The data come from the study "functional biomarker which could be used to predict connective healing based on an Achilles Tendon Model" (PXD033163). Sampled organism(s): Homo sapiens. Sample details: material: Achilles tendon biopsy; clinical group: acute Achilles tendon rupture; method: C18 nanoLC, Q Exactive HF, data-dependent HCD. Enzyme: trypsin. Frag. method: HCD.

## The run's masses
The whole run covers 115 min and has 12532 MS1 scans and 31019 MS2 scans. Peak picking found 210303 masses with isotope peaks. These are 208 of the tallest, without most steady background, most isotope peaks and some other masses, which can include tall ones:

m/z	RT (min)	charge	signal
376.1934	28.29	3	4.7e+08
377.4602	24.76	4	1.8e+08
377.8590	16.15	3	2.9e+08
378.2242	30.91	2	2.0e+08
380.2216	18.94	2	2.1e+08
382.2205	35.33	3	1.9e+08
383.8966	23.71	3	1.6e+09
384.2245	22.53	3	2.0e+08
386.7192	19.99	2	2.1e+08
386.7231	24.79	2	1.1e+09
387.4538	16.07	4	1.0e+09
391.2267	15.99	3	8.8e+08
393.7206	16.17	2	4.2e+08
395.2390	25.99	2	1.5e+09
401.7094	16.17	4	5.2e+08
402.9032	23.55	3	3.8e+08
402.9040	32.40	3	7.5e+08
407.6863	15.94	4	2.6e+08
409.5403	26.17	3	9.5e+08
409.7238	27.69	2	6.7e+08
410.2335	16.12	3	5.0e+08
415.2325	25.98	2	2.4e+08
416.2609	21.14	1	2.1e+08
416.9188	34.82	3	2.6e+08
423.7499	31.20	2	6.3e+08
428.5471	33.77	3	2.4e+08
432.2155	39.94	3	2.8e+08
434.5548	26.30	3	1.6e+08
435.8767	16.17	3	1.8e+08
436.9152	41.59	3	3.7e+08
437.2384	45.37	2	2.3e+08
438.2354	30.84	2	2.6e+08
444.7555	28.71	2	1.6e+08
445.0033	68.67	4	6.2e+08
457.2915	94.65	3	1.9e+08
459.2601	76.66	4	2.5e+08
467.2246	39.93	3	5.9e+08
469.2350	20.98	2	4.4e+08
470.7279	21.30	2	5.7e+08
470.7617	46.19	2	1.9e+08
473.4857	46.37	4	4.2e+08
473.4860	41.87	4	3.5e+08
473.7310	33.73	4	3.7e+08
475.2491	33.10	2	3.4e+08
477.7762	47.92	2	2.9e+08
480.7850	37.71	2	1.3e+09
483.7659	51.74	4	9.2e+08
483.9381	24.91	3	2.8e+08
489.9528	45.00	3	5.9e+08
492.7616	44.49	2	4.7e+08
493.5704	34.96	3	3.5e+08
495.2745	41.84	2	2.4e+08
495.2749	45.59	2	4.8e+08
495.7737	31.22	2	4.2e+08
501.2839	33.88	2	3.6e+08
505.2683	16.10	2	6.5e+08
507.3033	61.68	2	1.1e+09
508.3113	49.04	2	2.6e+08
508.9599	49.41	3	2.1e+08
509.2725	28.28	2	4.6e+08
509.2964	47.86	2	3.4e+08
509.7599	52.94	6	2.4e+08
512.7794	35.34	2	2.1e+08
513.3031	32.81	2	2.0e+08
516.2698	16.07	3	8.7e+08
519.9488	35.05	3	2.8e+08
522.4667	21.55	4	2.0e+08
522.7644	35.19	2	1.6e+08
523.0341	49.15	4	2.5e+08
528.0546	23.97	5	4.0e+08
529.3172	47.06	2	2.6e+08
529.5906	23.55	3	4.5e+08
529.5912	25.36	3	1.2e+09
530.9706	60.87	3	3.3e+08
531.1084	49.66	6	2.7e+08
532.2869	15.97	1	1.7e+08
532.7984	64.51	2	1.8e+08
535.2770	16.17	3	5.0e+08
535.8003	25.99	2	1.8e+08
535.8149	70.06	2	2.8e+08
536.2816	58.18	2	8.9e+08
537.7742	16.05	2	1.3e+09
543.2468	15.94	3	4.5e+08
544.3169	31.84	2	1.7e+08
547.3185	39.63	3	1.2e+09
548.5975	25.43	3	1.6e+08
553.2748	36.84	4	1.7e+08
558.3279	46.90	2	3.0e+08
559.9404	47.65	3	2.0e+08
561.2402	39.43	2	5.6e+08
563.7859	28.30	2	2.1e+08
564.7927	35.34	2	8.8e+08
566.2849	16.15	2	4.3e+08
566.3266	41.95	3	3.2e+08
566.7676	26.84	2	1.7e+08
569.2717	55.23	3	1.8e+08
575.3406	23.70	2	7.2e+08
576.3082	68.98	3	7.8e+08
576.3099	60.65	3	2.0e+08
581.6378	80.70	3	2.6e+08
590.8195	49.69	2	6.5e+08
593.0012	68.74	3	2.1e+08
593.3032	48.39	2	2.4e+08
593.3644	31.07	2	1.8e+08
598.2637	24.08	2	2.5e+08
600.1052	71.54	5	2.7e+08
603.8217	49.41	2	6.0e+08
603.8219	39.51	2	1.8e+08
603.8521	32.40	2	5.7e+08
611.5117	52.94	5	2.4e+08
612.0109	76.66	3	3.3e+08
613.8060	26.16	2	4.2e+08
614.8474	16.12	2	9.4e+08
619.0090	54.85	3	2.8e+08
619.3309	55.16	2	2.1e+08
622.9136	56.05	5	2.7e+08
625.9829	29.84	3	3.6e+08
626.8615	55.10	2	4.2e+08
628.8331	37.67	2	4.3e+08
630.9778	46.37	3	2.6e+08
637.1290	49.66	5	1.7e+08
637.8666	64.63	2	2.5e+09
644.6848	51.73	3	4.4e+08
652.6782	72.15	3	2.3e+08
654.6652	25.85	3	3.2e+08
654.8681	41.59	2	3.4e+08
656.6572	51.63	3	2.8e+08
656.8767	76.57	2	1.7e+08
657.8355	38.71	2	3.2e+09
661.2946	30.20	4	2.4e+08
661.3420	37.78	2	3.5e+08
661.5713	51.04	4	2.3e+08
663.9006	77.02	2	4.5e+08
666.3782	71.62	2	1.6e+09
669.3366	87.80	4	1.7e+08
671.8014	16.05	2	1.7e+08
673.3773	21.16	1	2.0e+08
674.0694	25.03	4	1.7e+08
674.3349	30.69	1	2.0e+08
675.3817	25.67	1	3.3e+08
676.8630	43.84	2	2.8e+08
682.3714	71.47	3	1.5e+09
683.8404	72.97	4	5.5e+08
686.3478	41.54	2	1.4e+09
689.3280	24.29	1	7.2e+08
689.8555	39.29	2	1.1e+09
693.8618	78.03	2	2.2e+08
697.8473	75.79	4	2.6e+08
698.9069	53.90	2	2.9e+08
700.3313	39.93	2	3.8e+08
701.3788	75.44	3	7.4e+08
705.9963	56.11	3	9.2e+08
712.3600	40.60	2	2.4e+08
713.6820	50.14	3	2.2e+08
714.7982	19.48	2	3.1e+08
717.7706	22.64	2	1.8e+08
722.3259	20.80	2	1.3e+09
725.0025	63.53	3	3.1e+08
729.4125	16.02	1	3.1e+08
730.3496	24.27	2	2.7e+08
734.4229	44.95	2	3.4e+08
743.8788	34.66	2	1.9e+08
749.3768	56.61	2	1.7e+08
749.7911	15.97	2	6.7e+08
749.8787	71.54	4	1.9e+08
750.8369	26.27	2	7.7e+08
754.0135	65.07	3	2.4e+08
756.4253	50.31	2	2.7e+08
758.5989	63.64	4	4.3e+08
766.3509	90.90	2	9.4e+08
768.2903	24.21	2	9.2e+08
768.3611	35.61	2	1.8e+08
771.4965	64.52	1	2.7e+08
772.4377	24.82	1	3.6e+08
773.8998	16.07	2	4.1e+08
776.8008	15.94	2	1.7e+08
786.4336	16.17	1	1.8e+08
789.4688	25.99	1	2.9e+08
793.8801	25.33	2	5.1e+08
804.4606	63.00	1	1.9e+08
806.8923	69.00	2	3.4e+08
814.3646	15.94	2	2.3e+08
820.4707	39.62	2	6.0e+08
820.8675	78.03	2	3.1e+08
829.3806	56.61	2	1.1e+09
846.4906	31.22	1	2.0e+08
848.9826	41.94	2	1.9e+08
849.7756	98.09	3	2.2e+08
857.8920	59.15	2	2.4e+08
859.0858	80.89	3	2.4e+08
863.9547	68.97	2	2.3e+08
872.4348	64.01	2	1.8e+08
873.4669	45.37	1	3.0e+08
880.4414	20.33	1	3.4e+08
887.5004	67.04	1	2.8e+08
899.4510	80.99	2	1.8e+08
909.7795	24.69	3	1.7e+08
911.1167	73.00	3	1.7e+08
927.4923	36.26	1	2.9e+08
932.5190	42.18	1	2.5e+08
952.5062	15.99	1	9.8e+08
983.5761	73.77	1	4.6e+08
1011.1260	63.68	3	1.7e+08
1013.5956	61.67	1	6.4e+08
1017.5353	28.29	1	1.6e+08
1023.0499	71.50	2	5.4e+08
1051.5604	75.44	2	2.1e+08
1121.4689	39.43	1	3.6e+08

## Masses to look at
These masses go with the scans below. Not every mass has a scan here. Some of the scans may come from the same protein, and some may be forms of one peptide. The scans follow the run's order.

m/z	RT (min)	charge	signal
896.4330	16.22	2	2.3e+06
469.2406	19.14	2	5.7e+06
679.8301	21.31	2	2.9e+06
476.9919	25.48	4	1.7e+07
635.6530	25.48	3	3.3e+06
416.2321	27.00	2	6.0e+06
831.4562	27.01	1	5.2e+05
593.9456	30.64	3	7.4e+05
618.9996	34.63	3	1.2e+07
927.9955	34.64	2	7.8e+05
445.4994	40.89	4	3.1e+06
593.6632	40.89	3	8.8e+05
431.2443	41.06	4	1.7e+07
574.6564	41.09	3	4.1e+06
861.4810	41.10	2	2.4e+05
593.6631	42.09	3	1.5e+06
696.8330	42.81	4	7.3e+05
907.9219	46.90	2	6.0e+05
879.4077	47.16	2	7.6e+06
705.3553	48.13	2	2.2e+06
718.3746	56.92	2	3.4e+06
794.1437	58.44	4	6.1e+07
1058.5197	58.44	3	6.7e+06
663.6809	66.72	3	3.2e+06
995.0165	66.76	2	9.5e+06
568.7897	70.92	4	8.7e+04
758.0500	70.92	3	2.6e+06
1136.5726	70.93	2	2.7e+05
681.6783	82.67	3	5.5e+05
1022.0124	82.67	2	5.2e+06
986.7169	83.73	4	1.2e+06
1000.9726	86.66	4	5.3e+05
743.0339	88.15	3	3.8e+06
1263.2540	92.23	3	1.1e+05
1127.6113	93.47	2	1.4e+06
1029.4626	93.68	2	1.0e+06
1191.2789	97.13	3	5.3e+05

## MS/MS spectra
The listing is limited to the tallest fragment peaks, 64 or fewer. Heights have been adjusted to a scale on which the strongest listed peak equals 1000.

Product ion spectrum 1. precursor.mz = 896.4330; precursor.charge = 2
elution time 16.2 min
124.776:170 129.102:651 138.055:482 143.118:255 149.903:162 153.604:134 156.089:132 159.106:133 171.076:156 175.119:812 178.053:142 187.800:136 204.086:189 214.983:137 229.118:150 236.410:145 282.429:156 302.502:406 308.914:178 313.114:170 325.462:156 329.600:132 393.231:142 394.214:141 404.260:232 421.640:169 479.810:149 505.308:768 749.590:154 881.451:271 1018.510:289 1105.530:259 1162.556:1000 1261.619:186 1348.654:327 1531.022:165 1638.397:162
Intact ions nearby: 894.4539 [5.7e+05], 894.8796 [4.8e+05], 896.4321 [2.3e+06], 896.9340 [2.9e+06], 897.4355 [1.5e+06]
First choice: LDGSASVGSHNFDTTKR, 99%
Ion assignments: 175.119 = y_1, 229.118 = b_2, 404.260 = y_3, 505.308 = y_4, 881.451 = y_7, 1018.510 = y_8, 1105.530 = y_9, 1162.556 = y_10, 1261.619 = y_11, 1348.654 = y_12

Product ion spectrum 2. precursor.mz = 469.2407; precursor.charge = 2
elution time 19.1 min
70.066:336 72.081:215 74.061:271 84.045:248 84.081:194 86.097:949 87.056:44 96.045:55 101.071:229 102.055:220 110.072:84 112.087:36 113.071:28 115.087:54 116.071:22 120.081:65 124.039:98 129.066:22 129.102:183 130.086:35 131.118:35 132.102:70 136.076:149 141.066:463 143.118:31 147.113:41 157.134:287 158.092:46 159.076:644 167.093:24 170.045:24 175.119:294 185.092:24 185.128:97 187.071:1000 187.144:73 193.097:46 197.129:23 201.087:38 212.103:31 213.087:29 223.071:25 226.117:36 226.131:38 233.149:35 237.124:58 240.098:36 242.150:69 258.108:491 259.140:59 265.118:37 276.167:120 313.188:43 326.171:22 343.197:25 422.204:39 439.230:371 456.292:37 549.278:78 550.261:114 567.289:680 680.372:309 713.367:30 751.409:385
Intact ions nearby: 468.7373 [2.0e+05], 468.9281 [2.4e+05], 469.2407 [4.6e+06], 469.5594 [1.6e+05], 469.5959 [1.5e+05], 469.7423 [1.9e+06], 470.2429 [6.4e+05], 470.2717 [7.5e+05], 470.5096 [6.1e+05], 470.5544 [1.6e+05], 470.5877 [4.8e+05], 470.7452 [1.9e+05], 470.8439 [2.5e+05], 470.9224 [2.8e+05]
First choice: GEALQYTR, 99%
Ion assignments: 74.061 = imm. T, 84.045 = imm. E-H2O, 86.097 = imm. L/I, 101.071 = imm. Q, 102.055 = imm. E, 112.087 = imm. R-NH3, 136.076 = imm. Y, 157.134 = int. AL-CO, 158.092 = y_1-NH3, 159.076 = a_2, 175.119 = y_1, 185.128 = int. AL, 187.071 = b_2, 201.087 = int. EA, 237.124 = int. YT-CO, 240.098 = b_3-H2O, 242.150 = int. LQ, 258.108 = b_3, 259.140 = y_2-NH3, 265.118 = int. YT, 276.167 = y_2, 313.188 = int. ALQ, 422.204 = y_3-NH3, 439.230 = y_3, 549.278 = y_4-H2O, 550.261 = y_4-NH3, 567.289 = y_4, 680.372 = y_5, 751.409 = y_6

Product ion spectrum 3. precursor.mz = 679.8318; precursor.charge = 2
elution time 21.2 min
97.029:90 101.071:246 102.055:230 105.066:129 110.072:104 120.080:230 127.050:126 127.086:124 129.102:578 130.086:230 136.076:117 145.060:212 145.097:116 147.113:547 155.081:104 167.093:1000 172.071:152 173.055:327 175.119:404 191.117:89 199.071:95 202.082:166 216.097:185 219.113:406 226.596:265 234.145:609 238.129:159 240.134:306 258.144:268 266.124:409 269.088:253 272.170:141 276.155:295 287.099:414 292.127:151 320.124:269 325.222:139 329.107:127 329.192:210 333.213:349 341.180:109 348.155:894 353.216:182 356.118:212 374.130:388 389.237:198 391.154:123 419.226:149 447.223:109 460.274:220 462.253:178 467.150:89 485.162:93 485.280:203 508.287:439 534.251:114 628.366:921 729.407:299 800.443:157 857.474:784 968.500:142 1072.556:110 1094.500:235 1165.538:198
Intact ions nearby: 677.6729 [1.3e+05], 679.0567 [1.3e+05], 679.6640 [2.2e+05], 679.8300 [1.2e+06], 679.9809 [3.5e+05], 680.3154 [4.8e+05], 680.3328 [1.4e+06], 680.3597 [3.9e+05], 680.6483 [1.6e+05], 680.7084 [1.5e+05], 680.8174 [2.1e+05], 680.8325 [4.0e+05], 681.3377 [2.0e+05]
First choice: DGNSQGATPAAIEK, 99%
Ion assignments: 101.071 = imm. Q, 102.055 = imm. E, 129.102 = y_1-H2O, 130.086 = y_1-NH3, 145.060 = a_2, 147.113 = y_1, 173.055 = b_2, 240.134 = int. PAA, 258.144 = y_2-H2O, 269.088 = b_3-H2O, 276.155 = y_2, 287.099 = b_3, 341.180 = int. ATPA, 353.216 = int. PAAI, 356.118 = b_4-H2O, 374.130 = b_4, 389.237 = y_3, 460.274 = y_4, 485.162 = b_5-NH3, 628.366 = y_6, 729.407 = y_7, 800.443 = y_8, 857.474 = y_9, 968.500 = y_10-NH3, 1072.556 = y_11

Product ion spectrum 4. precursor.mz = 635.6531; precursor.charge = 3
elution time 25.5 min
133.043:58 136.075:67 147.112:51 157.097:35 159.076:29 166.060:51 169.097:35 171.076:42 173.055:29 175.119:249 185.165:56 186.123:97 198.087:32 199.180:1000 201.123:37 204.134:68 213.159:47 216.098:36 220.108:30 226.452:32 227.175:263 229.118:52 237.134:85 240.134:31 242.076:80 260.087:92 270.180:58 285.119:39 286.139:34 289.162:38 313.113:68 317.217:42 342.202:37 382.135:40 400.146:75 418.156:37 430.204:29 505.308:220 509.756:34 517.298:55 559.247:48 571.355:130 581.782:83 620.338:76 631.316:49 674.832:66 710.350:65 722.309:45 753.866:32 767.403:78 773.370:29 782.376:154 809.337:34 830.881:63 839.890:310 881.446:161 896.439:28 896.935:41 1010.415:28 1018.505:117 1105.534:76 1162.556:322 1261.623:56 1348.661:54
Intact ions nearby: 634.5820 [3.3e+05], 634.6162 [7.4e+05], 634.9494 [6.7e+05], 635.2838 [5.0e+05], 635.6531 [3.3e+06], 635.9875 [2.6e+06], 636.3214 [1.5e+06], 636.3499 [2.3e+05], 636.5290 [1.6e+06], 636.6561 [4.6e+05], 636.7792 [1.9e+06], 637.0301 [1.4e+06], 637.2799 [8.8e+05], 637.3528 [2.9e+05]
Against scan 1, the neutral mass is about 113.09 Da heavier. Recurring here: that scan's y_1, y_4, y_7, y_8, y_9, y_10, y_11 and y_12. Shifted by that mass: scan 1's b_2 to 342.202 (b_3 here).
First choice: LLDGSASVGSHNFDTTKR, 99%
Ion assignments: 157.097 = int. VG, 159.076 = int. SA, 173.055 = int. DG, 175.119 = y_1, 198.087 = int. GSA-H2O, 199.180 = a_2, 201.123 = int. LD-CO, 216.098 = int. GSA, 227.175 = b_2, 229.118 = int. LD, 242.076 = int. DGS-H2O, 260.087 = int. DGS, 286.139 = int. LDG, 342.202 = b_3, 505.308 = y_4, 509.756 = y_8 2+, 581.782 = y_10 2+, 620.338 = y_5, 631.316 = y_11 2+, 674.832 = y_12 2+, 710.350 = y_13 2+, 753.866 = y_14 2+, 767.403 = y_6, 773.370 = y_15-H2O 2+, 782.376 = y_15 2+, 830.881 = y_16-H2O 2+, 839.890 = y_16 2+, 881.446 = y_7, 896.439 = y_17 2+, 896.935 = y_17 2+ 13C, 1018.505 = y_8, 1105.534 = y_9, 1162.556 = y_10, 1261.623 = y_11, 1348.661 = y_12

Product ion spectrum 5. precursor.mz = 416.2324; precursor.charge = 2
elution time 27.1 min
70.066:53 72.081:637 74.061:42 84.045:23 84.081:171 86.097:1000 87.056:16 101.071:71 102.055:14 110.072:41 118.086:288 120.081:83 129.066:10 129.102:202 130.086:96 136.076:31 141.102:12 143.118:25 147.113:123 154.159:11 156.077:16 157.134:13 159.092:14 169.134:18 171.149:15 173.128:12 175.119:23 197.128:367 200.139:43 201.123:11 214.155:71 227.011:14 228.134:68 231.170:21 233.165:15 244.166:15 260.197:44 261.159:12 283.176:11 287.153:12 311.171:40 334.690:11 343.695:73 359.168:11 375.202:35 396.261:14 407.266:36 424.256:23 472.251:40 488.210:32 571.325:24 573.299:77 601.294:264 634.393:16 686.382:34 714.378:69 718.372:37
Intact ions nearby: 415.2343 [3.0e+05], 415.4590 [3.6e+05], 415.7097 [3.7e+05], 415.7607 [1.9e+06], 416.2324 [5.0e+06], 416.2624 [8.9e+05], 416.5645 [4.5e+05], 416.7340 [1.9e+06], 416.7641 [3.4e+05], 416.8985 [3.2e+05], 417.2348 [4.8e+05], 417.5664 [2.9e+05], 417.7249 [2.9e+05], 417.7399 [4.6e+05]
First choice: LSRDELV, 90%
Ion assignments: 72.081 = imm. V, 84.045 = imm. E-H2O, 86.097 = imm. L/I, 102.055 = imm. E, 118.086 = y_1, 173.128 = a_2, 201.123 = b_2, 231.170 = y_2, 359.168 = int. SRD, 472.251 = b_4, 488.210 = int. SRDE, 573.299 = a_5, 601.294 = b_5, 686.382 = a_6, 714.378 = b_6, 718.372 = y_6

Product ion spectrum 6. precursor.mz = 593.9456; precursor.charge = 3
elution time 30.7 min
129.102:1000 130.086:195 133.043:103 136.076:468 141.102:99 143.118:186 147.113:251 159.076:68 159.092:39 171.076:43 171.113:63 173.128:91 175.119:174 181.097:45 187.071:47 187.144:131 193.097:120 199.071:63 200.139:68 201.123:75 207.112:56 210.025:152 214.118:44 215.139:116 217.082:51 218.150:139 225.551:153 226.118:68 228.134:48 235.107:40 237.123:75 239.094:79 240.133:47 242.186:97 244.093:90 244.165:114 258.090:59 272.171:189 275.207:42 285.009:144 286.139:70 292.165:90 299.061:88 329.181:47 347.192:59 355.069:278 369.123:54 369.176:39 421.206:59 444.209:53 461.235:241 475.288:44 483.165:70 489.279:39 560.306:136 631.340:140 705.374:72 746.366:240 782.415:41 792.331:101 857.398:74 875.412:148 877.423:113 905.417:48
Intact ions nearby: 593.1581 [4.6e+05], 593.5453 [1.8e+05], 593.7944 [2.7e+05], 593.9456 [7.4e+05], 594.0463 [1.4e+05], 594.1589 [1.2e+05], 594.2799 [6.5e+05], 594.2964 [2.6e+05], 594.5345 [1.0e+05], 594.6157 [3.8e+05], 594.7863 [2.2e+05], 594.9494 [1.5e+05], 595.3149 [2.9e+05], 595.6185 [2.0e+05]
First choice: YKEPC(cam)GGLEDAVNEAK, 99%
Ion assignments: 129.102 = y_1-H2O, 130.086 = y_1-NH3, 133.043 = imm. C(cam), 136.076 = imm. Y, 147.113 = y_1, 200.139 = y_2-H2O, 201.123 = y_2-NH3, 218.150 = y_2, 228.134 = int. GGL, 286.139 = int. DAV, 292.165 = b_2, 329.181 = y_3-H2O, 347.192 = y_3, 421.206 = b_3, 444.209 = y_4-NH3, 461.235 = y_4, 560.306 = y_5, 631.340 = y_6, 746.366 = y_7, 792.331 = b_7, 857.398 = y_8-H2O, 875.412 = y_8, 877.423 = a_8, 905.417 = b_8

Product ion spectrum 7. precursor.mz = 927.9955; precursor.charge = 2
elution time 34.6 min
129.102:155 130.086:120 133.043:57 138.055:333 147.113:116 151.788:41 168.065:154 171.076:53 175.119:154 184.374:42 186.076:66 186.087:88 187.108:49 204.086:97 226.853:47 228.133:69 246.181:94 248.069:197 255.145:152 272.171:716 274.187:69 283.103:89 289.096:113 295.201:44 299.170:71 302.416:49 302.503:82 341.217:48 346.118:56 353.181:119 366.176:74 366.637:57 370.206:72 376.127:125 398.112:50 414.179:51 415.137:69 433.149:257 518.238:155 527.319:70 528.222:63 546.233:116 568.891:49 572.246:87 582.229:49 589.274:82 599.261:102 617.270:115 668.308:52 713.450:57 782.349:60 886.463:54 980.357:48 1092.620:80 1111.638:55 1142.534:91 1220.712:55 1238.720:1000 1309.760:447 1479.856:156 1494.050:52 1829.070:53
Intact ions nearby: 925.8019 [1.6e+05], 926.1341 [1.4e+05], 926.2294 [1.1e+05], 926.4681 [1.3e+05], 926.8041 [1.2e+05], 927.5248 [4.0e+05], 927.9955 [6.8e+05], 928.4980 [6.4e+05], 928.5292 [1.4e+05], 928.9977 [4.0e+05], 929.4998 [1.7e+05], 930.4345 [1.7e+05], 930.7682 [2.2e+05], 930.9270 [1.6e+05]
First choice: SC(cam)QGLAPSQGRPGLSLVK, 90%
Ion assignments: 129.102 = y_1-H2O, 130.086 = y_1-NH3, 133.043 = imm. C(cam), 147.113 = y_1, 186.087 = int. QG, 246.181 = y_2, 248.069 = b_2, 289.096 = int. C(cam)Q, 299.170 = int. QGL, 346.118 = int. C(cam)QG, 370.206 = int. QGLA, 376.127 = b_3, 415.137 = b_4-H2O, 433.149 = b_4, 518.238 = a_5, 528.222 = b_5-H2O, 546.233 = b_5, 589.274 = a_6, 599.261 = b_6-H2O, 617.270 = b_6, 713.450 = y_7, 1142.534 = b_11, 1220.712 = y_12-H2O, 1238.720 = y_12, 1309.760 = y_13, 1479.856 = y_15

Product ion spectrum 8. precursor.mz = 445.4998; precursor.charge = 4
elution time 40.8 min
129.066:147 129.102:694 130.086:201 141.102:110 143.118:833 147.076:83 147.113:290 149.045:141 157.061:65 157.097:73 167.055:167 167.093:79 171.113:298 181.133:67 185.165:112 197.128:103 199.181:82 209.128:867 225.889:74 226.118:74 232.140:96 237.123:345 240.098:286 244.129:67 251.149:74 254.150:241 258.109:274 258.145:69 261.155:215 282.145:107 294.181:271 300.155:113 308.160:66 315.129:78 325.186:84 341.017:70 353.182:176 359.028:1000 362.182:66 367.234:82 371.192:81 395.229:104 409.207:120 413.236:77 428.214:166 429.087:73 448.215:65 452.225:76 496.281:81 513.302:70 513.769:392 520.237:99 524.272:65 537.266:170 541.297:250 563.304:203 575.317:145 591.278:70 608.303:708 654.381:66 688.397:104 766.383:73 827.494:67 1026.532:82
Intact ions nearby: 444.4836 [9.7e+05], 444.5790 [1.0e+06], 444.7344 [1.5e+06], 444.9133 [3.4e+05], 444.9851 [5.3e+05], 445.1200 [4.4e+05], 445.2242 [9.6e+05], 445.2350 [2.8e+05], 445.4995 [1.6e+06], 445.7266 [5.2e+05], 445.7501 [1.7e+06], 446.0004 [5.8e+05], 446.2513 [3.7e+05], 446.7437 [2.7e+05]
First choice: GLEQLLVGGSHLK(cam)ENK, 45% / GLEQLLVGGSHLKE(cam)NK, 25% / something else, 30%
Too few site-determining ions to place the modification firmly.
Ion assignments, taking the likeliest candidate: 129.102 = y_1-H2O, 130.086 = y_1-NH3, 143.118 = a_2, 147.113 = y_1, 171.113 = b_2, 244.129 = y_2-NH3, 261.155 = y_2, 282.145 = b_3-H2O, 300.155 = b_3, 353.182 = int. LEQ-H2O, 371.192 = int. LEQ, 413.236 = y_6 2+, 428.214 = b_4, 513.302 = a_5, 513.769 = y_9 2+, 524.272 = b_5-NH3, 541.297 = b_5, 563.304 = y_10 2+, 575.317 = y_4, 654.381 = b_6, 688.397 = y_5, 1026.532 = y_9

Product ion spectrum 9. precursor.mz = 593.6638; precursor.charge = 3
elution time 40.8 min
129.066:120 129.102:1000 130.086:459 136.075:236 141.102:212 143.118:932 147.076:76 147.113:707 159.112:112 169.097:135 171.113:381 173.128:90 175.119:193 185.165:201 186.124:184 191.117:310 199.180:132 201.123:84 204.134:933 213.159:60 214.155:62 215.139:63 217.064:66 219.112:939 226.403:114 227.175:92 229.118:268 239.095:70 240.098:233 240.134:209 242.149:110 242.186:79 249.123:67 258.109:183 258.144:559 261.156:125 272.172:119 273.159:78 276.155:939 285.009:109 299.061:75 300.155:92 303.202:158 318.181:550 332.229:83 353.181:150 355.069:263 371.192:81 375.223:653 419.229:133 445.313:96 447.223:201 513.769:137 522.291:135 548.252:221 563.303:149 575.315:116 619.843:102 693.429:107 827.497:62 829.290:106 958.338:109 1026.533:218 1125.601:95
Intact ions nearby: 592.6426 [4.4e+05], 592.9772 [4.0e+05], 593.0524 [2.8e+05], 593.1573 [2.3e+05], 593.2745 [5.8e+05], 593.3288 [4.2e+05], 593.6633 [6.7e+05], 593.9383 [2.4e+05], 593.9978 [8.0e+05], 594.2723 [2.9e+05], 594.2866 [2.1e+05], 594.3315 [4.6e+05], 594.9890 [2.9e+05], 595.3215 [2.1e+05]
First choice: GLEQLLVGGSHLKE(cam)NK, 65% / GLEQLLVGGSHLK(cam)ENK, 5% / something else, 30%
Too few site-determining ions to place the modification firmly.
Ion assignments, taking the likeliest candidate: 129.102 = y_1-H2O, 130.086 = y_1-NH3, 143.118 = a_2, 147.113 = y_1, 171.113 = b_2, 261.156 = y_2, 300.155 = b_3, 353.181 = int. LEQ-H2O, 371.192 = int. LEQ, 447.223 = y_3, 513.769 = y_9 2+, 563.303 = y_10 2+, 575.315 = y_4, 619.843 = y_11 2+, 1026.533 = y_9, 1125.601 = y_10

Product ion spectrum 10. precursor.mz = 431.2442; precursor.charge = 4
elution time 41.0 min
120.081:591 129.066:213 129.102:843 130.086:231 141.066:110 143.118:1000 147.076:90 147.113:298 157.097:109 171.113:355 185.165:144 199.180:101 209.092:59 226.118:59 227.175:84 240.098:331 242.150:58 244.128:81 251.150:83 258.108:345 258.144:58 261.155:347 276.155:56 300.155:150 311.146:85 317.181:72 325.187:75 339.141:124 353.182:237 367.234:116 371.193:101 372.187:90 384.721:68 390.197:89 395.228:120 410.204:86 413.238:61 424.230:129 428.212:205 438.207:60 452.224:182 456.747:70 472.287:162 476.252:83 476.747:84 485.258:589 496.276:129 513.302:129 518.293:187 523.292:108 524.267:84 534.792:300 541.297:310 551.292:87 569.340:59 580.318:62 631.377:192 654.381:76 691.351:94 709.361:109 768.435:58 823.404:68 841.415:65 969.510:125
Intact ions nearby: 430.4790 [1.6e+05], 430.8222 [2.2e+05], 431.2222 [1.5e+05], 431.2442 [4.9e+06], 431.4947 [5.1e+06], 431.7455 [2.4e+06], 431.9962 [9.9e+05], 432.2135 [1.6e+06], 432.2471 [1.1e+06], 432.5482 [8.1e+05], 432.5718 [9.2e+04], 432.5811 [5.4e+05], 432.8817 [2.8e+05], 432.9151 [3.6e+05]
First choice: GLEQLLVGGSHLKENK, 99%
Ion assignments: 129.102 = y_1-H2O, 130.086 = y_1-NH3, 143.118 = a_2, 147.113 = y_1, 157.097 = int. VG, 171.113 = b_2, 199.180 = int. LL-CO, 227.175 = int. LL, 240.098 = int. EQ-H2O, 242.150 = int. QL, 244.128 = y_2-NH3, 251.150 = int. HL, 258.108 = int. EQ, 258.144 = int. KE, 261.155 = y_2, 300.155 = b_3, 339.141 = int. GGSH, 353.182 = int. LEQ-H2O, 371.193 = int. LEQ, 372.187 = y_3-H2O, 384.721 = y_6 2+, 390.197 = y_3, 410.204 = b_4-H2O, 428.212 = b_4, 456.747 = y_8 2+, 476.252 = y_9-H2O 2+, 476.747 = y_9-NH3 2+, 485.258 = y_9 2+, 513.302 = a_5, 518.293 = y_4, 523.292 = b_5-H2O, 524.267 = b_5-NH3, 534.792 = y_10 2+, 541.297 = b_5, 631.377 = y_5, 654.381 = b_6, 768.435 = y_6, 969.510 = y_9

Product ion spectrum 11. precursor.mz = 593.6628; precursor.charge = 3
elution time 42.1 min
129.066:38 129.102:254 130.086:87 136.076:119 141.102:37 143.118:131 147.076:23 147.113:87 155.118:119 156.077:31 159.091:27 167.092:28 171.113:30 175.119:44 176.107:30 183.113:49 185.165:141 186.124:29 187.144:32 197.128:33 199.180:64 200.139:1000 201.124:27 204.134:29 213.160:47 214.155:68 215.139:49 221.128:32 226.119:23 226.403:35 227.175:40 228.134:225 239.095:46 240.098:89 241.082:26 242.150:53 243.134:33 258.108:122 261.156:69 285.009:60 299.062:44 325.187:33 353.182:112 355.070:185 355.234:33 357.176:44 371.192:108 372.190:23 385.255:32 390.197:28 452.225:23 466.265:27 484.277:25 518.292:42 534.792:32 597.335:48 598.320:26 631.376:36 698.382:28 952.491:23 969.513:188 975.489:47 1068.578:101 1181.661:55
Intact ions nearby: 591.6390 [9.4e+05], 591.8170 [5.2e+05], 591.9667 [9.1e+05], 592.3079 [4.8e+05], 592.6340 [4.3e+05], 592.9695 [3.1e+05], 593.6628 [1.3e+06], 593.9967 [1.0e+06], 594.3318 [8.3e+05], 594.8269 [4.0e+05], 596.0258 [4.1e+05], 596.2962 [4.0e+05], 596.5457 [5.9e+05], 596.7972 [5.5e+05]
Compared with scan 10, this peptide measures about 57.02 Da heavier. Shared peaks include that scan's y_1, y_2, y_3, y_4, y_5, y_9 and y_10 2+. Shifted by that mass: scan 10's b_2 to 228.134, b_3 to 357.176, b_5 to 598.320.
First choice: (cam)-GLEQLLVGGSHLKENK, 70% / something else, 30%
Ion assignments: 129.102 = y_1-H2O, 130.086 = y_1-NH3, 147.113 = y_1, 185.165 = int. LV-CO, 199.180 = int. LL-CO, 200.139 = a_2, 213.160 = int. LV, 214.155 = int. QL-CO, 215.139 = int. LE-CO, 227.175 = int. LL, 228.134 = b_2, 240.098 = int. EQ-H2O, 242.150 = int. QL, 243.134 = int. LE, 258.108 = int. EQ, 261.156 = y_2, 353.182 = int. LEQ-H2O, 355.234 = int. QLL, 357.176 = b_3, 371.192 = int. LEQ, 372.190 = y_3-H2O, 390.197 = y_3, 484.277 = int. LEQL, 518.292 = y_4, 534.792 = y_10 2+, 598.320 = b_5, 631.376 = y_5, 952.491 = y_9-NH3, 969.513 = y_9, 1068.578 = y_10, 1181.661 = y_11

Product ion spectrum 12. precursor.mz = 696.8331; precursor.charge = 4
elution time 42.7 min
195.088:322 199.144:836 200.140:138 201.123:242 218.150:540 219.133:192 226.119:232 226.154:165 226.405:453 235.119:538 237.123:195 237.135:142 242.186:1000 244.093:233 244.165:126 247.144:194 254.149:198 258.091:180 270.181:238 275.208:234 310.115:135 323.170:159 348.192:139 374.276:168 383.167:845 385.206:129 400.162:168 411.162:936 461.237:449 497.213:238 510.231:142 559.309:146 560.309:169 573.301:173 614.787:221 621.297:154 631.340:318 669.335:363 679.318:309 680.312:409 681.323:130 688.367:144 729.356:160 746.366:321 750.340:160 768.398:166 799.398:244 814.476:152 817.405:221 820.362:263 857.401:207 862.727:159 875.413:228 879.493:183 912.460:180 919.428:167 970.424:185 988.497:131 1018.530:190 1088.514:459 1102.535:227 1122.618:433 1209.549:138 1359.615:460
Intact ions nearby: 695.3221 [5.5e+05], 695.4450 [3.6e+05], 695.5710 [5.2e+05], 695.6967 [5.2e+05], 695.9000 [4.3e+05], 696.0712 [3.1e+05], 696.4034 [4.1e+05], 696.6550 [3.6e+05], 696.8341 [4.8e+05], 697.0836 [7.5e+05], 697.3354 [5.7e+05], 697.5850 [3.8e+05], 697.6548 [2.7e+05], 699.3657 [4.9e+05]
Against scan 6, this peptide measures about 1004.49 Da heavier. Recurring here: scan 6's y_2, y_4, y_5, y_6, y_7 and y_8.
First choice: VVTDGHPLEGYKEPC(cam)GGLEDAVNEAK, 90%
Ion assignments: 199.144 = b_2, 200.140 = y_2-H2O, 201.123 = y_2-NH3, 218.150 = y_2, 310.115 = int. DGH, 411.162 = int. TDGH, 461.237 = y_4, 560.309 = y_5, 631.340 = y_6, 680.312 = y_13 2+, 688.367 = int. PLEGYK, 746.366 = y_7, 857.401 = y_8-H2O, 862.727 = y_24 3+, 875.413 = y_8, 988.497 = y_9, 1088.514 = y_20 2+, 1102.535 = y_11, 1359.615 = y_13

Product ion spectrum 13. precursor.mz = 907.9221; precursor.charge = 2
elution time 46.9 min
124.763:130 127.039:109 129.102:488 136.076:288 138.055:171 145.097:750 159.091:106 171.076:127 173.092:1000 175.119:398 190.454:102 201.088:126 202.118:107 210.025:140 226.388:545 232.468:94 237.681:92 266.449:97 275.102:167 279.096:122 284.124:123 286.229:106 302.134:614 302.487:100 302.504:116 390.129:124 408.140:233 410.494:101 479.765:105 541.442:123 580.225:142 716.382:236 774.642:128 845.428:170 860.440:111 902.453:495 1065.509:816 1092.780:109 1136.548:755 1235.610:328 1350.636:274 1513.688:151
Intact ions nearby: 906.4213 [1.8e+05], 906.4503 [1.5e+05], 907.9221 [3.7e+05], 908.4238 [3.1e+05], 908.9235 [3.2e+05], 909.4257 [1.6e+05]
First choice: TAEYDVAYGESH(cam)LFR, 70% / something else, 30%
Ion assignments: 136.076 = imm. Y, 145.097 = a_2, 173.092 = b_2, 175.119 = y_1, 201.088 = int. AE, 279.096 = int. YD, 284.124 = b_3-H2O, 302.134 = b_3, 390.129 = int. EYD-H2O, 408.140 = int. EYD, 580.225 = b_5, 716.382 = y_5, 845.428 = y_6, 902.453 = y_7, 1065.509 = y_8, 1136.548 = y_9, 1235.610 = y_10, 1350.636 = y_11

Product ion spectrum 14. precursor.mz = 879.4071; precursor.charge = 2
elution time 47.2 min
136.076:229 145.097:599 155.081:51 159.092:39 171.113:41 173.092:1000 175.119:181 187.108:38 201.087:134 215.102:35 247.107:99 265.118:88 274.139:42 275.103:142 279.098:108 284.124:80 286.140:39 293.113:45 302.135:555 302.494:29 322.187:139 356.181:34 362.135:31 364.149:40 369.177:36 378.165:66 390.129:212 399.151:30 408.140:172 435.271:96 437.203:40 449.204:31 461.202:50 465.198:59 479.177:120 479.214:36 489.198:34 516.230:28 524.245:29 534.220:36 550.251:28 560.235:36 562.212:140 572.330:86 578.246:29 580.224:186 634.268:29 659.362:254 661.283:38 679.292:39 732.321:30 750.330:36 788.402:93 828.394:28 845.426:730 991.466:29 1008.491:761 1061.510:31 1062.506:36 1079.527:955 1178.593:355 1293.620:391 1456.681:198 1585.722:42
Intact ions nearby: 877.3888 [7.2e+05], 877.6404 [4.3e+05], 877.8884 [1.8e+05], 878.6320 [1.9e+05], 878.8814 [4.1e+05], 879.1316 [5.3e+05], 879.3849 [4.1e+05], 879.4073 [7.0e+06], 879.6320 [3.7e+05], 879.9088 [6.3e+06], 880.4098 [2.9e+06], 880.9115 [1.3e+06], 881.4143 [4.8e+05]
First choice: TAEYDVAYGESHLFR, 99%
Ion assignments: 136.076 = imm. Y, 145.097 = a_2, 155.081 = b_2-H2O, 171.113 = int. VA, 173.092 = b_2, 175.119 = y_1, 187.108 = int. DV-CO, 201.087 = int. AE, 215.102 = int. DV, 265.118 = int. EY-CO, 274.139 = a_3, 275.103 = int. EY-H2O, 279.098 = int. YD, 284.124 = b_3-H2O, 286.140 = int. DVA, 293.113 = int. EY, 302.135 = b_3, 322.187 = y_2, 364.149 = int. AEY, 378.165 = int. YDV, 390.129 = int. EYD-H2O, 408.140 = int. EYD, 435.271 = y_3, 437.203 = a_4, 449.204 = int. YDVA, 465.198 = b_4, 479.177 = int. AEYD, 562.212 = b_5-H2O, 572.330 = y_4, 580.224 = b_5, 659.362 = y_5, 661.283 = b_6-H2O, 679.292 = b_6, 732.321 = b_7-H2O, 750.330 = b_7, 788.402 = y_6, 828.394 = y_7-NH3, 845.426 = y_7, 991.466 = y_8-NH3, 1008.491 = y_8, 1061.510 = y_9-H2O, 1062.506 = y_9-NH3, 1079.527 = y_9, 1178.593 = y_10, 1293.620 = y_11, 1456.681 = y_12, 1585.722 = y_13

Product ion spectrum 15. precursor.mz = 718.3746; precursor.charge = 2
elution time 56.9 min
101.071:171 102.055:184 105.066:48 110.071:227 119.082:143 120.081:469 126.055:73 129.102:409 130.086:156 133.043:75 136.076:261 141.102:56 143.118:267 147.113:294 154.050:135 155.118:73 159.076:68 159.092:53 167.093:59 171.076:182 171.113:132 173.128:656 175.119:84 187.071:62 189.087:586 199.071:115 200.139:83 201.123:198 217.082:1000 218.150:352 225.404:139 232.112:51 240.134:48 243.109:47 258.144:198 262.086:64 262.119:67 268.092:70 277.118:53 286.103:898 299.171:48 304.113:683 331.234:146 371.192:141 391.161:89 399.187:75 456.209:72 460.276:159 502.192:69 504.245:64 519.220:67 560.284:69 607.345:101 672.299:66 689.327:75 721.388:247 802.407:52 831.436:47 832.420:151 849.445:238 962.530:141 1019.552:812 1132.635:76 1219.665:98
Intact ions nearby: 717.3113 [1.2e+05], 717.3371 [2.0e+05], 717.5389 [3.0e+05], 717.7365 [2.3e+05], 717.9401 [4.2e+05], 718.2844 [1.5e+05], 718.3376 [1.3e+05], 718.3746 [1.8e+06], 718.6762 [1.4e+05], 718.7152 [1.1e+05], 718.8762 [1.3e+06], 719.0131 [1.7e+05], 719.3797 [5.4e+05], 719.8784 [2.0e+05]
First choice: SESIGLQNFEIAK, 99%
Ion assignments: 101.071 = imm. Q, 102.055 = imm. E, 120.081 = imm. F, 129.102 = y_1-H2O, 130.086 = y_1-NH3, 143.118 = int. IG-CO, 147.113 = y_1, 171.113 = int. IG, 189.087 = a_2, 199.071 = b_2-H2O, 200.139 = y_2-H2O, 201.123 = y_2-NH3, 217.082 = b_2, 218.150 = y_2, 240.134 = int. SIG-H2O, 243.109 = int. QN, 258.144 = int. SIG, 262.119 = int. NF, 277.118 = int. FE, 286.103 = b_3-H2O, 299.171 = int. GLQ, 304.113 = b_3, 331.234 = y_3, 391.161 = int. NFE, 399.187 = b_4-H2O, 456.209 = b_5-H2O, 460.276 = y_4, 504.245 = int. NFEI, 519.220 = int. QNFE, 607.345 = y_5, 721.388 = y_6, 831.436 = y_7-H2O, 832.420 = y_7-NH3, 849.445 = y_7, 962.530 = y_8, 1019.552 = y_9, 1132.635 = y_10, 1219.665 = y_11

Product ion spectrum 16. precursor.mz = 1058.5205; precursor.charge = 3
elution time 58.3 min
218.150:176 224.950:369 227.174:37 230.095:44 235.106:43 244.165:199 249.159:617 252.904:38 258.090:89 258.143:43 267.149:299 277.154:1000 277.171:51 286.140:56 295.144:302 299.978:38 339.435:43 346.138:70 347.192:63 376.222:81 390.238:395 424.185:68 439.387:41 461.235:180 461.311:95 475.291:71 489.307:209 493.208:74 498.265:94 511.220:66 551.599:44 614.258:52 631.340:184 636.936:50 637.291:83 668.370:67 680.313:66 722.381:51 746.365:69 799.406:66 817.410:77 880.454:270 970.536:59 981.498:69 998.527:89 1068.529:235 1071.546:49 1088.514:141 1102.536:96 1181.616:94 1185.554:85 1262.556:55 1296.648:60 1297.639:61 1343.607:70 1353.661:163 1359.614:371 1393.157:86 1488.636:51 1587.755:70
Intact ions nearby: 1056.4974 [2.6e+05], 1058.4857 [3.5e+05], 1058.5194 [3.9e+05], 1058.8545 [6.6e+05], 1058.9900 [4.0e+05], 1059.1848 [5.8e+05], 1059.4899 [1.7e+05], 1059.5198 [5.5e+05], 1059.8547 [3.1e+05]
Compared with scan 12, the neutral mass is about 389.24 Da heavier. Shared peaks include that scan's y_2, y_4, y_6, y_7, y_11, y_13, y_13 2+ and y_20 2+.
First choice: YLIVVTDGHPLEGYKEPC(cam)GGLEDAVNEAK, 99%
Ion assignments: 218.150 = y_2, 227.174 = int. LI, 230.095 = int. PC(cam)-CO, 249.159 = a_2, 258.090 = int. PC(cam), 258.143 = int. KE, 277.154 = b_2, 286.140 = int. DAV, 347.192 = y_3, 390.238 = b_3, 461.235 = y_4, 461.311 = a_4, 489.307 = b_4, 614.258 = int. PC(cam)GGLE, 631.340 = y_6, 680.313 = y_13 2+, 746.365 = y_7, 970.536 = a_9, 998.527 = b_9, 1088.514 = y_20 2+, 1102.536 = y_11, 1185.554 = y_22 2+, 1262.556 = y_12, 1359.614 = y_13

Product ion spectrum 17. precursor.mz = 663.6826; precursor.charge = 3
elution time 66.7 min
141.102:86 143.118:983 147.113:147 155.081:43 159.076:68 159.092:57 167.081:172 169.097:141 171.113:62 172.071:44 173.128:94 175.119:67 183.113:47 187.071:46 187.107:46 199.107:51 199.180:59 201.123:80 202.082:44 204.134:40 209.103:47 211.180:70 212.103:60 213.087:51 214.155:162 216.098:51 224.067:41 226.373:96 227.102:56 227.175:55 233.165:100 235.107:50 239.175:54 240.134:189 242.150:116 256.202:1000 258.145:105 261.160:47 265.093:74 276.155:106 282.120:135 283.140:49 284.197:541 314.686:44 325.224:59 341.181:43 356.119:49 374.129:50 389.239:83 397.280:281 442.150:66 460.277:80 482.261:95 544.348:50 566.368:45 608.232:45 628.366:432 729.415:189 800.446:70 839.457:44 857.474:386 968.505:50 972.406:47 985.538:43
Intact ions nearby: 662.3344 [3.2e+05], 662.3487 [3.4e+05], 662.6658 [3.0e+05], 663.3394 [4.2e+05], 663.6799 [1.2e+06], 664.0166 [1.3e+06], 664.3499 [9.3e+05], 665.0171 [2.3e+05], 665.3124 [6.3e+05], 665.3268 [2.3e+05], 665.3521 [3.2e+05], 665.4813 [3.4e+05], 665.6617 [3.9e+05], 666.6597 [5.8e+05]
Compared with scan 3, this peptide measures about 630.38 Da heavier. Recurring here: scan 3's y_1, y_2, y_3, y_4, y_6, y_7, y_8 and y_9.
First choice: (cam)-LLLFSDGNSQGATPAAIEK, 85% / something else, 15%
Ion assignments: 141.102 = int. PA-CO, 143.118 = a_1, 147.113 = y_1, 169.097 = int. PA, 171.113 = b_1, 172.071 = int. GN, 199.107 = int. TP, 199.180 = int. LL-CO, 202.082 = int. NS, 216.098 = int. SQ, 227.175 = int. LL, 233.165 = int. LF-CO, 235.107 = int. FS, 240.134 = int. PAA, 256.202 = a_2, 258.145 = y_2-H2O, 261.160 = int. LF, 276.155 = y_2, 284.197 = b_2, 314.686 = y_6 2+, 341.181 = int. ATPA, 374.129 = int. SDGN, 389.239 = y_3, 397.280 = b_3, 460.277 = y_4, 482.261 = int. PAAIE, 544.348 = b_4, 628.366 = y_6, 729.415 = y_7, 800.446 = y_8, 839.457 = y_9-H2O, 857.474 = y_9, 968.505 = y_10-NH3, 985.538 = y_10

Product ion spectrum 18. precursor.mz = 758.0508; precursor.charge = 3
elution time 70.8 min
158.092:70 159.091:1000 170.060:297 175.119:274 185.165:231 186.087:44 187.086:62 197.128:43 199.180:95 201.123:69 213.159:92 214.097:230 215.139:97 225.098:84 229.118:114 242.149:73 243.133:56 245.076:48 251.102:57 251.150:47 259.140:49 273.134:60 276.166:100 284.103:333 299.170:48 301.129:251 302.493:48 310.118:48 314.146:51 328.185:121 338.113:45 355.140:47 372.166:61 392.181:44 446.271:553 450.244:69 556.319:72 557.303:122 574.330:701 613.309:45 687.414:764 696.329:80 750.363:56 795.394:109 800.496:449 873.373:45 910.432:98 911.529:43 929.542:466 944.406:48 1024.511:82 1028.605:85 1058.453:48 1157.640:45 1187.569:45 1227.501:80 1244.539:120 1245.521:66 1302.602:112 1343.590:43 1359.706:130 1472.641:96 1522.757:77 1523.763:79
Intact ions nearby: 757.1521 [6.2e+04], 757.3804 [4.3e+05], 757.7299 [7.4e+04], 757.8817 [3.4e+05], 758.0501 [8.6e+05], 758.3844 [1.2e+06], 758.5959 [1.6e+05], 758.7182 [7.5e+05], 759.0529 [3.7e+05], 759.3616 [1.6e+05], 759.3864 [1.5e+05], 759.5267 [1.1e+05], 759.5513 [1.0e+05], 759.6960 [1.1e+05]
First choice: WNAGALHYSDEVEIIQGLTR, 99%
Ion assignments: 158.092 = y_1-NH3, 159.091 = imm. W, 175.119 = y_1, 186.087 = int. NA, 197.128 = int. LT-H2O, 201.123 = int. EV-CO, 215.139 = int. LT, 229.118 = int. EV, 242.149 = int. IQ, 243.133 = int. EI, 245.076 = int. DE, 251.102 = int. YS, 251.150 = int. LH, 259.140 = y_2-NH3, 273.134 = a_2, 276.166 = y_2, 284.103 = b_2-NH3, 299.170 = int. IQG, 301.129 = b_2, 314.146 = int. NAGA, 355.140 = b_3-NH3, 372.166 = b_3, 446.271 = y_4, 556.319 = y_5-H2O, 557.303 = y_5-NH3, 574.330 = y_5, 613.309 = b_6, 687.414 = y_6, 750.363 = b_7, 800.496 = y_7, 911.529 = y_8-H2O, 929.542 = y_8, 1028.605 = y_9, 1157.640 = y_10, 1227.501 = b_11-NH3, 1244.539 = b_11, 1343.590 = b_12, 1359.706 = y_12, 1472.641 = b_13

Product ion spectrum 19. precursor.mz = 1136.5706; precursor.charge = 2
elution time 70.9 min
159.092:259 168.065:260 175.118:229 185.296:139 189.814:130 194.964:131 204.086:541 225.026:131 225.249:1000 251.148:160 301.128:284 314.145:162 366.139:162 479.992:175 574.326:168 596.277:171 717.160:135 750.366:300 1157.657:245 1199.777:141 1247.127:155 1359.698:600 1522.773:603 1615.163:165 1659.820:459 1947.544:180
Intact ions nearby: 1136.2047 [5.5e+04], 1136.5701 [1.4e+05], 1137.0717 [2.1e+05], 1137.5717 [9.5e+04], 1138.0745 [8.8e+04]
The same neutral mass as scan 18, in a different charge state and at about the same time. Shared peaks include scan 18's b_2, b_7, y_1, y_5, y_10 and y_12.
First choice: WNAGALHYSDEVEIIQGLTR, 90%
Ion assignments: 159.092 = imm. W, 175.118 = y_1, 251.148 = int. LH, 301.128 = b_2, 314.145 = int. NAGA, 574.326 = y_5, 596.277 = b_6-NH3, 750.366 = b_7, 1157.657 = y_10, 1359.698 = y_12, 1522.773 = y_13, 1659.820 = y_14

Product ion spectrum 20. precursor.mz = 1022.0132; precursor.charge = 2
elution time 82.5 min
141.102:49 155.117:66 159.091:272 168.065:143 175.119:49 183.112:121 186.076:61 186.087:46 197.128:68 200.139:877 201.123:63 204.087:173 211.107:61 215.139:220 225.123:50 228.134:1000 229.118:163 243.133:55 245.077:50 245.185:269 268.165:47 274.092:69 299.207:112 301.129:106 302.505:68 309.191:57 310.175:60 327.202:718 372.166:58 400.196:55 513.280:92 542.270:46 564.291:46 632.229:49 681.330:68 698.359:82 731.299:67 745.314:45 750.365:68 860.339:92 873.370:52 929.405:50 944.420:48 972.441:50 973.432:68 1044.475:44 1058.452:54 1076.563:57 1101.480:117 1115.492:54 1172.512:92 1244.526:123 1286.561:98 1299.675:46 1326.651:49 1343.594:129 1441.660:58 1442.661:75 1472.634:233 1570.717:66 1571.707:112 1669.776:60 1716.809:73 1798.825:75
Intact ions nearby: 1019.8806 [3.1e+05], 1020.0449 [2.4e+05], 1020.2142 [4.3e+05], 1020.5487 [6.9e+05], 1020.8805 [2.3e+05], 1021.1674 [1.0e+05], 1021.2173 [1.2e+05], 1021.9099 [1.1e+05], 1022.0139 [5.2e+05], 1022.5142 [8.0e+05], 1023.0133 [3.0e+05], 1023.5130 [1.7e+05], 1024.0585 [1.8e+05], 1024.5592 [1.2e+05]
First choice: NLVWNAGALHYSDEVEII, 99%
Ion assignments: 159.091 = imm. W, 186.087 = int. NA, 200.139 = a_2, 201.123 = int. EV-CO, 211.107 = b_2-NH3, 215.139 = int. EI-CO, 225.123 = int. EI-H2O, 228.134 = b_2, 229.118 = int. EV, 243.133 = int. EI, 245.077 = int. DE, 245.185 = y_2, 299.207 = a_3, 301.129 = int. WN, 309.191 = b_3-H2O, 310.175 = b_3-NH3, 327.202 = b_3, 372.166 = int. WNA, 400.196 = int. VWN, 513.280 = b_4, 681.330 = b_6-NH3, 698.359 = b_6, 1076.563 = b_10, 1326.651 = b_12, 1441.660 = b_13, 1442.661 = b_13 13C, 1570.717 = b_14, 1571.707 = b_14 13C, 1669.776 = b_15, 1716.809 = y_15, 1798.825 = b_16

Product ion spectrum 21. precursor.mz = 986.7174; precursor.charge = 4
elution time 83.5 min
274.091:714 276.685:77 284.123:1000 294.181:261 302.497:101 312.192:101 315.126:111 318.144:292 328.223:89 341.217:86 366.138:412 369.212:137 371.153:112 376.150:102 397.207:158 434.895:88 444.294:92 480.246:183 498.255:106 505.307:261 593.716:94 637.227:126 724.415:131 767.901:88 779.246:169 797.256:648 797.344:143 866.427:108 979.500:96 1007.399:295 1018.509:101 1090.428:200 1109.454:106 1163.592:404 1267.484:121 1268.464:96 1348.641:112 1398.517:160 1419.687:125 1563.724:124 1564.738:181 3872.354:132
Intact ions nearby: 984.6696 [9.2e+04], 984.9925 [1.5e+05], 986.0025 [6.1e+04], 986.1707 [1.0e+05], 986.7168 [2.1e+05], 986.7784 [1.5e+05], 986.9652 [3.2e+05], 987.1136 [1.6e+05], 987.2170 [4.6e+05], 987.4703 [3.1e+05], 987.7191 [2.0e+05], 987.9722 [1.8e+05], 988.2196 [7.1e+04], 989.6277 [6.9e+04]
Relative to scan 4, the neutral mass is about 2038.90 Da heavier. Recurring here: that scan's y_4, y_8 and y_12.
First choice: C(cam)PDYTC(cam)PITFSSPADITILLDGSASVGSHNFDTTKR, 60% / something else, 40%
Ion assignments: 284.123 = int. PAD, 294.181 = int. PIT-H2O, 312.192 = int. PIT, 328.223 = int. ITI, 371.153 = int. SPAD, 376.150 = int. PDY, 397.207 = int. PADI, 498.255 = int. PADIT, 505.307 = y_4, 637.227 = b_5, 779.246 = b_6-H2O, 797.256 = b_6, 1007.399 = b_8, 1018.509 = y_8, 1090.428 = b_9-H2O, 1348.641 = y_12, 1419.687 = y_13, 1563.724 = y_15, 1564.738 = y_15 13C

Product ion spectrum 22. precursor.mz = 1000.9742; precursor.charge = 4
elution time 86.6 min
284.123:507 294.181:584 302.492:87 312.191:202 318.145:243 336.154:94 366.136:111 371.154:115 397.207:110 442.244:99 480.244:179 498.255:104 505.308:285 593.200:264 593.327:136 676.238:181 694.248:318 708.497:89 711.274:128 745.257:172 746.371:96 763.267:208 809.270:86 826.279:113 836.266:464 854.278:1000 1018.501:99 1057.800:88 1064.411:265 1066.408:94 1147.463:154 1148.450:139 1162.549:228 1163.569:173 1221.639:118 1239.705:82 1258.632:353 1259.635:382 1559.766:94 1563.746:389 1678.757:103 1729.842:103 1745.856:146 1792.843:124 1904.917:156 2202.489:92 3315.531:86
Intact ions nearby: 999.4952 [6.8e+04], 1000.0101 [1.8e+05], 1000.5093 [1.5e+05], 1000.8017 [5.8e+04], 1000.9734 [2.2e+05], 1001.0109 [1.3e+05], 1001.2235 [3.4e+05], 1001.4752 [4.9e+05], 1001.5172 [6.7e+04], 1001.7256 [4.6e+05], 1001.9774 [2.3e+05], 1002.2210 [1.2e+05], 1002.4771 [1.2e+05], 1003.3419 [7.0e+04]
First choice: (cam)-C(cam)PDYTC(cam)PITFSSPADITILLDGSASVGSHNFDTTKR, 35% / something else, 65%
Ion assignments: 284.123 = int. PAD, 294.181 = int. PIT-H2O, 312.191 = int. PIT, 318.145 = int. TFS-H2O, 336.154 = int. TFS, 371.154 = int. SPAD, 397.207 = int. PADI, 498.255 = int. PADIT, 505.308 = y_4, 593.200 = b_4, 676.238 = b_5-H2O, 694.248 = b_5, 826.279 = a_6, 836.266 = b_6-H2O, 854.278 = b_6, 1018.501 = y_8, 1064.411 = b_8, 1162.549 = y_10, 1563.746 = y_15, 1678.757 = y_16

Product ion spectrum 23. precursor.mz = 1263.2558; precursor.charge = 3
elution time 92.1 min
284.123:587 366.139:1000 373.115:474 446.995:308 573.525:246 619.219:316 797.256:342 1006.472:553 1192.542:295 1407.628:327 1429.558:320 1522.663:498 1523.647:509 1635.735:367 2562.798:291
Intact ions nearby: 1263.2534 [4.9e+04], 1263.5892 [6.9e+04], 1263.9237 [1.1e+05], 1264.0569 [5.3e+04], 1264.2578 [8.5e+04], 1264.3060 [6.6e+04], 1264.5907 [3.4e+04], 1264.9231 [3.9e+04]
First choice: C(cam)PDYTC(cam)PITFSSPADITILLDGSASVGSHNFDTTK, 60% / something else, 40%
Ion assignments: 284.123 = int. PAD, 373.115 = b_3, 619.219 = b_5-H2O, 797.256 = b_6, 1006.472 = y_9, 1192.542 = y_11, 1407.628 = y_14, 1429.558 = b_12, 1522.663 = y_15, 1635.735 = y_16

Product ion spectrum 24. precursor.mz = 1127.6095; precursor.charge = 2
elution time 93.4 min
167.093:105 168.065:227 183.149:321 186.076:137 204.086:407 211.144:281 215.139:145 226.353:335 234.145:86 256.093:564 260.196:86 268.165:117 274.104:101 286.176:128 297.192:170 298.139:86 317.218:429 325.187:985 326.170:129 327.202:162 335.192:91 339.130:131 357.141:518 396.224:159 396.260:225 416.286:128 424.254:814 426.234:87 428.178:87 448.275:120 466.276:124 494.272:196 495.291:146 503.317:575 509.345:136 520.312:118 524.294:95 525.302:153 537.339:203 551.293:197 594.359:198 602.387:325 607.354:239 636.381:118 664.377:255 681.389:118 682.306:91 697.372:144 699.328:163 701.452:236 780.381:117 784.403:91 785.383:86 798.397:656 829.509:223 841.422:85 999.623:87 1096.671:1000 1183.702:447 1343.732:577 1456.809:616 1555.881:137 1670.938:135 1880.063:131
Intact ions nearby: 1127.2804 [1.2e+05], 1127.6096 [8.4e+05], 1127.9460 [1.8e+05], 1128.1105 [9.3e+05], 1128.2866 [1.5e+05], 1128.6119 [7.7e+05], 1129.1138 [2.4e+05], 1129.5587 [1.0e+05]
First choice: (cam)-DTTPLNVLC(cam)SPGIQVVSVGIK, 45% / D(cam)TTPLNVLC(cam)SPGIQVVSVGIK, 20% / something else, 35%
Too few site-determining ions to place the modification firmly.
Ion assignments, taking the likeliest candidate: 183.149 = int. PL-CO, 211.144 = int. PL, 256.093 = b_2-H2O, 260.196 = y_2, 268.165 = int. PGI, 274.104 = b_2, 286.176 = int. VVS, 317.218 = y_3, 325.187 = int. PLN, 327.202 = int. LNV, 357.141 = b_3-H2O, 396.224 = int. PGIQ, 416.286 = y_4, 424.254 = int. PLNV, 426.234 = int. TPLN, 495.291 = int. PGIQV, 503.317 = y_5, 537.339 = int. PLNVL, 594.359 = int. PGIQVV, 602.387 = y_6, 682.306 = b_6-NH3, 697.372 = int. PLNVLC(cam), 699.328 = b_6, 701.452 = y_7, 780.381 = b_7-H2O, 798.397 = b_7, 829.509 = y_8, 999.623 = y_10, 1096.671 = y_11, 1183.702 = y_12, 1343.732 = y_13, 1456.809 = y_14, 1555.881 = y_15, 1880.063 = y_18

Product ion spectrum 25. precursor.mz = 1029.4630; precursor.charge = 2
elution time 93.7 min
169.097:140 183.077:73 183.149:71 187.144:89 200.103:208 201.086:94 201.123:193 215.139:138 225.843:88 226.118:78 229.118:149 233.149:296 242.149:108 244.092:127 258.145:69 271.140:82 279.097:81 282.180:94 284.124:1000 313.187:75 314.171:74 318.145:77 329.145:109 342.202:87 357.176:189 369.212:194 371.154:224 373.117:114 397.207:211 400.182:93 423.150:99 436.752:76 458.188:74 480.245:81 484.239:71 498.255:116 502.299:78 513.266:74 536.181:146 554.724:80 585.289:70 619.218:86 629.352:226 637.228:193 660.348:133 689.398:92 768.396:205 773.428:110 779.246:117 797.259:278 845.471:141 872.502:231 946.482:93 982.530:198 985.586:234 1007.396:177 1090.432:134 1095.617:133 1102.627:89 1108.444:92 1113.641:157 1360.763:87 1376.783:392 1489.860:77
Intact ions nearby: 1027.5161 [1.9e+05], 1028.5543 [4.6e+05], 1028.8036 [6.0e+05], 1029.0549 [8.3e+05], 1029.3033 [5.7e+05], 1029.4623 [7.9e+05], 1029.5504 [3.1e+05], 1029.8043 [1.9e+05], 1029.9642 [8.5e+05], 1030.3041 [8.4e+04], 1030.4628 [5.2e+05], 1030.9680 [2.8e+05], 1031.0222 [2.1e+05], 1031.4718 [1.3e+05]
First choice: C(cam)PDYTC(cam)PITFSSPADITI, 90%
Ion assignments: 215.139 = y_2-H2O, 233.149 = y_2, 284.124 = int. PAD, 371.154 = int. SPAD, 373.117 = b_3, 397.207 = int. PADI, 498.255 = int. PADIT, 536.181 = b_4, 619.218 = b_5-H2O, 629.352 = y_6, 637.228 = b_5, 779.246 = b_6-H2O, 797.259 = b_6, 1007.396 = b_8, 1090.432 = b_9-H2O, 1108.444 = b_9

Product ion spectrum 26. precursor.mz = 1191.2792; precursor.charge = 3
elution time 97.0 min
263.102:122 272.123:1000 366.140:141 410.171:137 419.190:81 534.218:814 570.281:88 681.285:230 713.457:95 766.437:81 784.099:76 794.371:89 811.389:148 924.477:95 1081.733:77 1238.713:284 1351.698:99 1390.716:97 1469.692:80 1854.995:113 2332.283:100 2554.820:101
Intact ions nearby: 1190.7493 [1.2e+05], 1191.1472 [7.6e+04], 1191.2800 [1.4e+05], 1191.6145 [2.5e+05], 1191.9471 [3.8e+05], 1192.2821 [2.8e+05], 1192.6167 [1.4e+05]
First choice: (cam)-DVFDFIPGSDQLNVISC(cam)QGLAPSQGRPGLSLVK, 40% / something else, 60%
Ion assignments: 263.102 = int. FD, 272.123 = b_2, 410.171 = int. FDF, 419.190 = b_3, 534.218 = b_4, 681.285 = b_5, 713.457 = y_7, 794.371 = b_6, 1238.713 = y_12, 1469.692 = b_27-H2O 2+, 1854.995 = y_18

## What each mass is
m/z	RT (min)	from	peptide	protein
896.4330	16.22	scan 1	LDGSASVGSHNFDTTKR	COL6A1
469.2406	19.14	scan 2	GEALQYTR	COL6A1
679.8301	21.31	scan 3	DGNSQGATPAAIEK	COL6A1
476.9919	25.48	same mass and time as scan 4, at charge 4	LLDGSASVGSHNFDTTKR	COL6A1
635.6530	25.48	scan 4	LLDGSASVGSHNFDTTKR	COL6A1
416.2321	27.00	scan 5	LSRDELV	COL6A1
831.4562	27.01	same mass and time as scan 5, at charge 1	LSRDELV	COL6A1
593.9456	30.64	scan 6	YKEPC(cam)GGLEDAVNEAK	COL6A1
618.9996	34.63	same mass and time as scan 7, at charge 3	SC(cam)QGLAPSQGRPGLSLVK	COL6A1
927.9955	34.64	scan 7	SC(cam)QGLAPSQGRPGLSLVK	COL6A1
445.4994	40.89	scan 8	GLEQLLVGGSHLK(cam)ENK (only a guess)	COL6A1, if the peptide is right
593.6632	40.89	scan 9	GLEQLLVGGSHLKE(cam)NK (uncertain)	COL6A1, if the peptide is right
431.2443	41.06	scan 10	GLEQLLVGGSHLKENK	COL6A1
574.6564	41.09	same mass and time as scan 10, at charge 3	GLEQLLVGGSHLKENK	COL6A1
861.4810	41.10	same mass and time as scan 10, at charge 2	GLEQLLVGGSHLKENK	COL6A1
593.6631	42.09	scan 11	(cam)-GLEQLLVGGSHLKENK (uncertain)	COL6A1, if the peptide is right
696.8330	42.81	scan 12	VVTDGHPLEGYKEPC(cam)GGLEDAVNEAK	COL6A1
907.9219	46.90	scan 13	TAEYDVAYGESH(cam)LFR (uncertain)	COL6A1, if the peptide is right
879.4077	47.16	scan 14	TAEYDVAYGESHLFR	COL6A1
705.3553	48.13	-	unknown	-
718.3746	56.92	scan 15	SESIGLQNFEIAK	COL6A1
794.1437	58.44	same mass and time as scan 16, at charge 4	YLIVVTDGHPLEGYKEPC(cam)GGLEDAVNEAK	COL6A1
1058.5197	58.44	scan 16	YLIVVTDGHPLEGYKEPC(cam)GGLEDAVNEAK	COL6A1
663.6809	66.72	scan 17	(cam)-LLLFSDGNSQGATPAAIEK	COL6A1
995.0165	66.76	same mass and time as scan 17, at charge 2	(cam)-LLLFSDGNSQGATPAAIEK	COL6A1
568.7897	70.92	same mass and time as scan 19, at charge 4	WNAGALHYSDEVEIIQGLTR	COL6A1
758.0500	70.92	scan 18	WNAGALHYSDEVEIIQGLTR	COL6A1
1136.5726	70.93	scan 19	WNAGALHYSDEVEIIQGLTR	COL6A1
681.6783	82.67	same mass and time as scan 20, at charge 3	NLVWNAGALHYSDEVEII	COL6A1
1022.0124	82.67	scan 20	NLVWNAGALHYSDEVEII	COL6A1
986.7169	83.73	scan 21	C(cam)PDYTC(cam)PITFSSPADITILLDGSASVGSHNFDTTKR (uncertain)	COL6A1, if the peptide is right
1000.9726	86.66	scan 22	(cam)-C(cam)PDYTC(cam)PITFSSPADITILLDGSASVGSHNFDTTKR (only a guess)	COL6A1, if the peptide is right
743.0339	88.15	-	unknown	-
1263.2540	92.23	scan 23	C(cam)PDYTC(cam)PITFSSPADITILLDGSASVGSHNFDTTK (uncertain)	COL6A1, if the peptide is right
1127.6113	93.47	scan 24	(cam)-DTTPLNVLC(cam)SPGIQVVSVGIK (only a guess)	COL6A1, if the peptide is right
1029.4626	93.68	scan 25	C(cam)PDYTC(cam)PITFSSPADITI	COL6A1
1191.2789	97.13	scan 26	(cam)-DVFDFIPGSDQLNVISC(cam)QGLAPSQGRPGLSLVK (only a guess)	COL6A1, if the peptide is right

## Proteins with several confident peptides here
- Scans 1, 2, 3, 4, 5, 6, 7, 10, 12, 14, 15, 16, 17, 18, 19, 20 and 25: 16 peptides of Collagen alpha-1(VI) chain (COL6A1, P12109). These scans cover residues 83-105, 136-180, 623-635, 645-651, 704-711, 773-790, 815-850, 939-957 and 991-1005 of its 1028 residues. Scans 8, 9, 11, 13, 21, 22, 23, 24 and 26 may belong here too.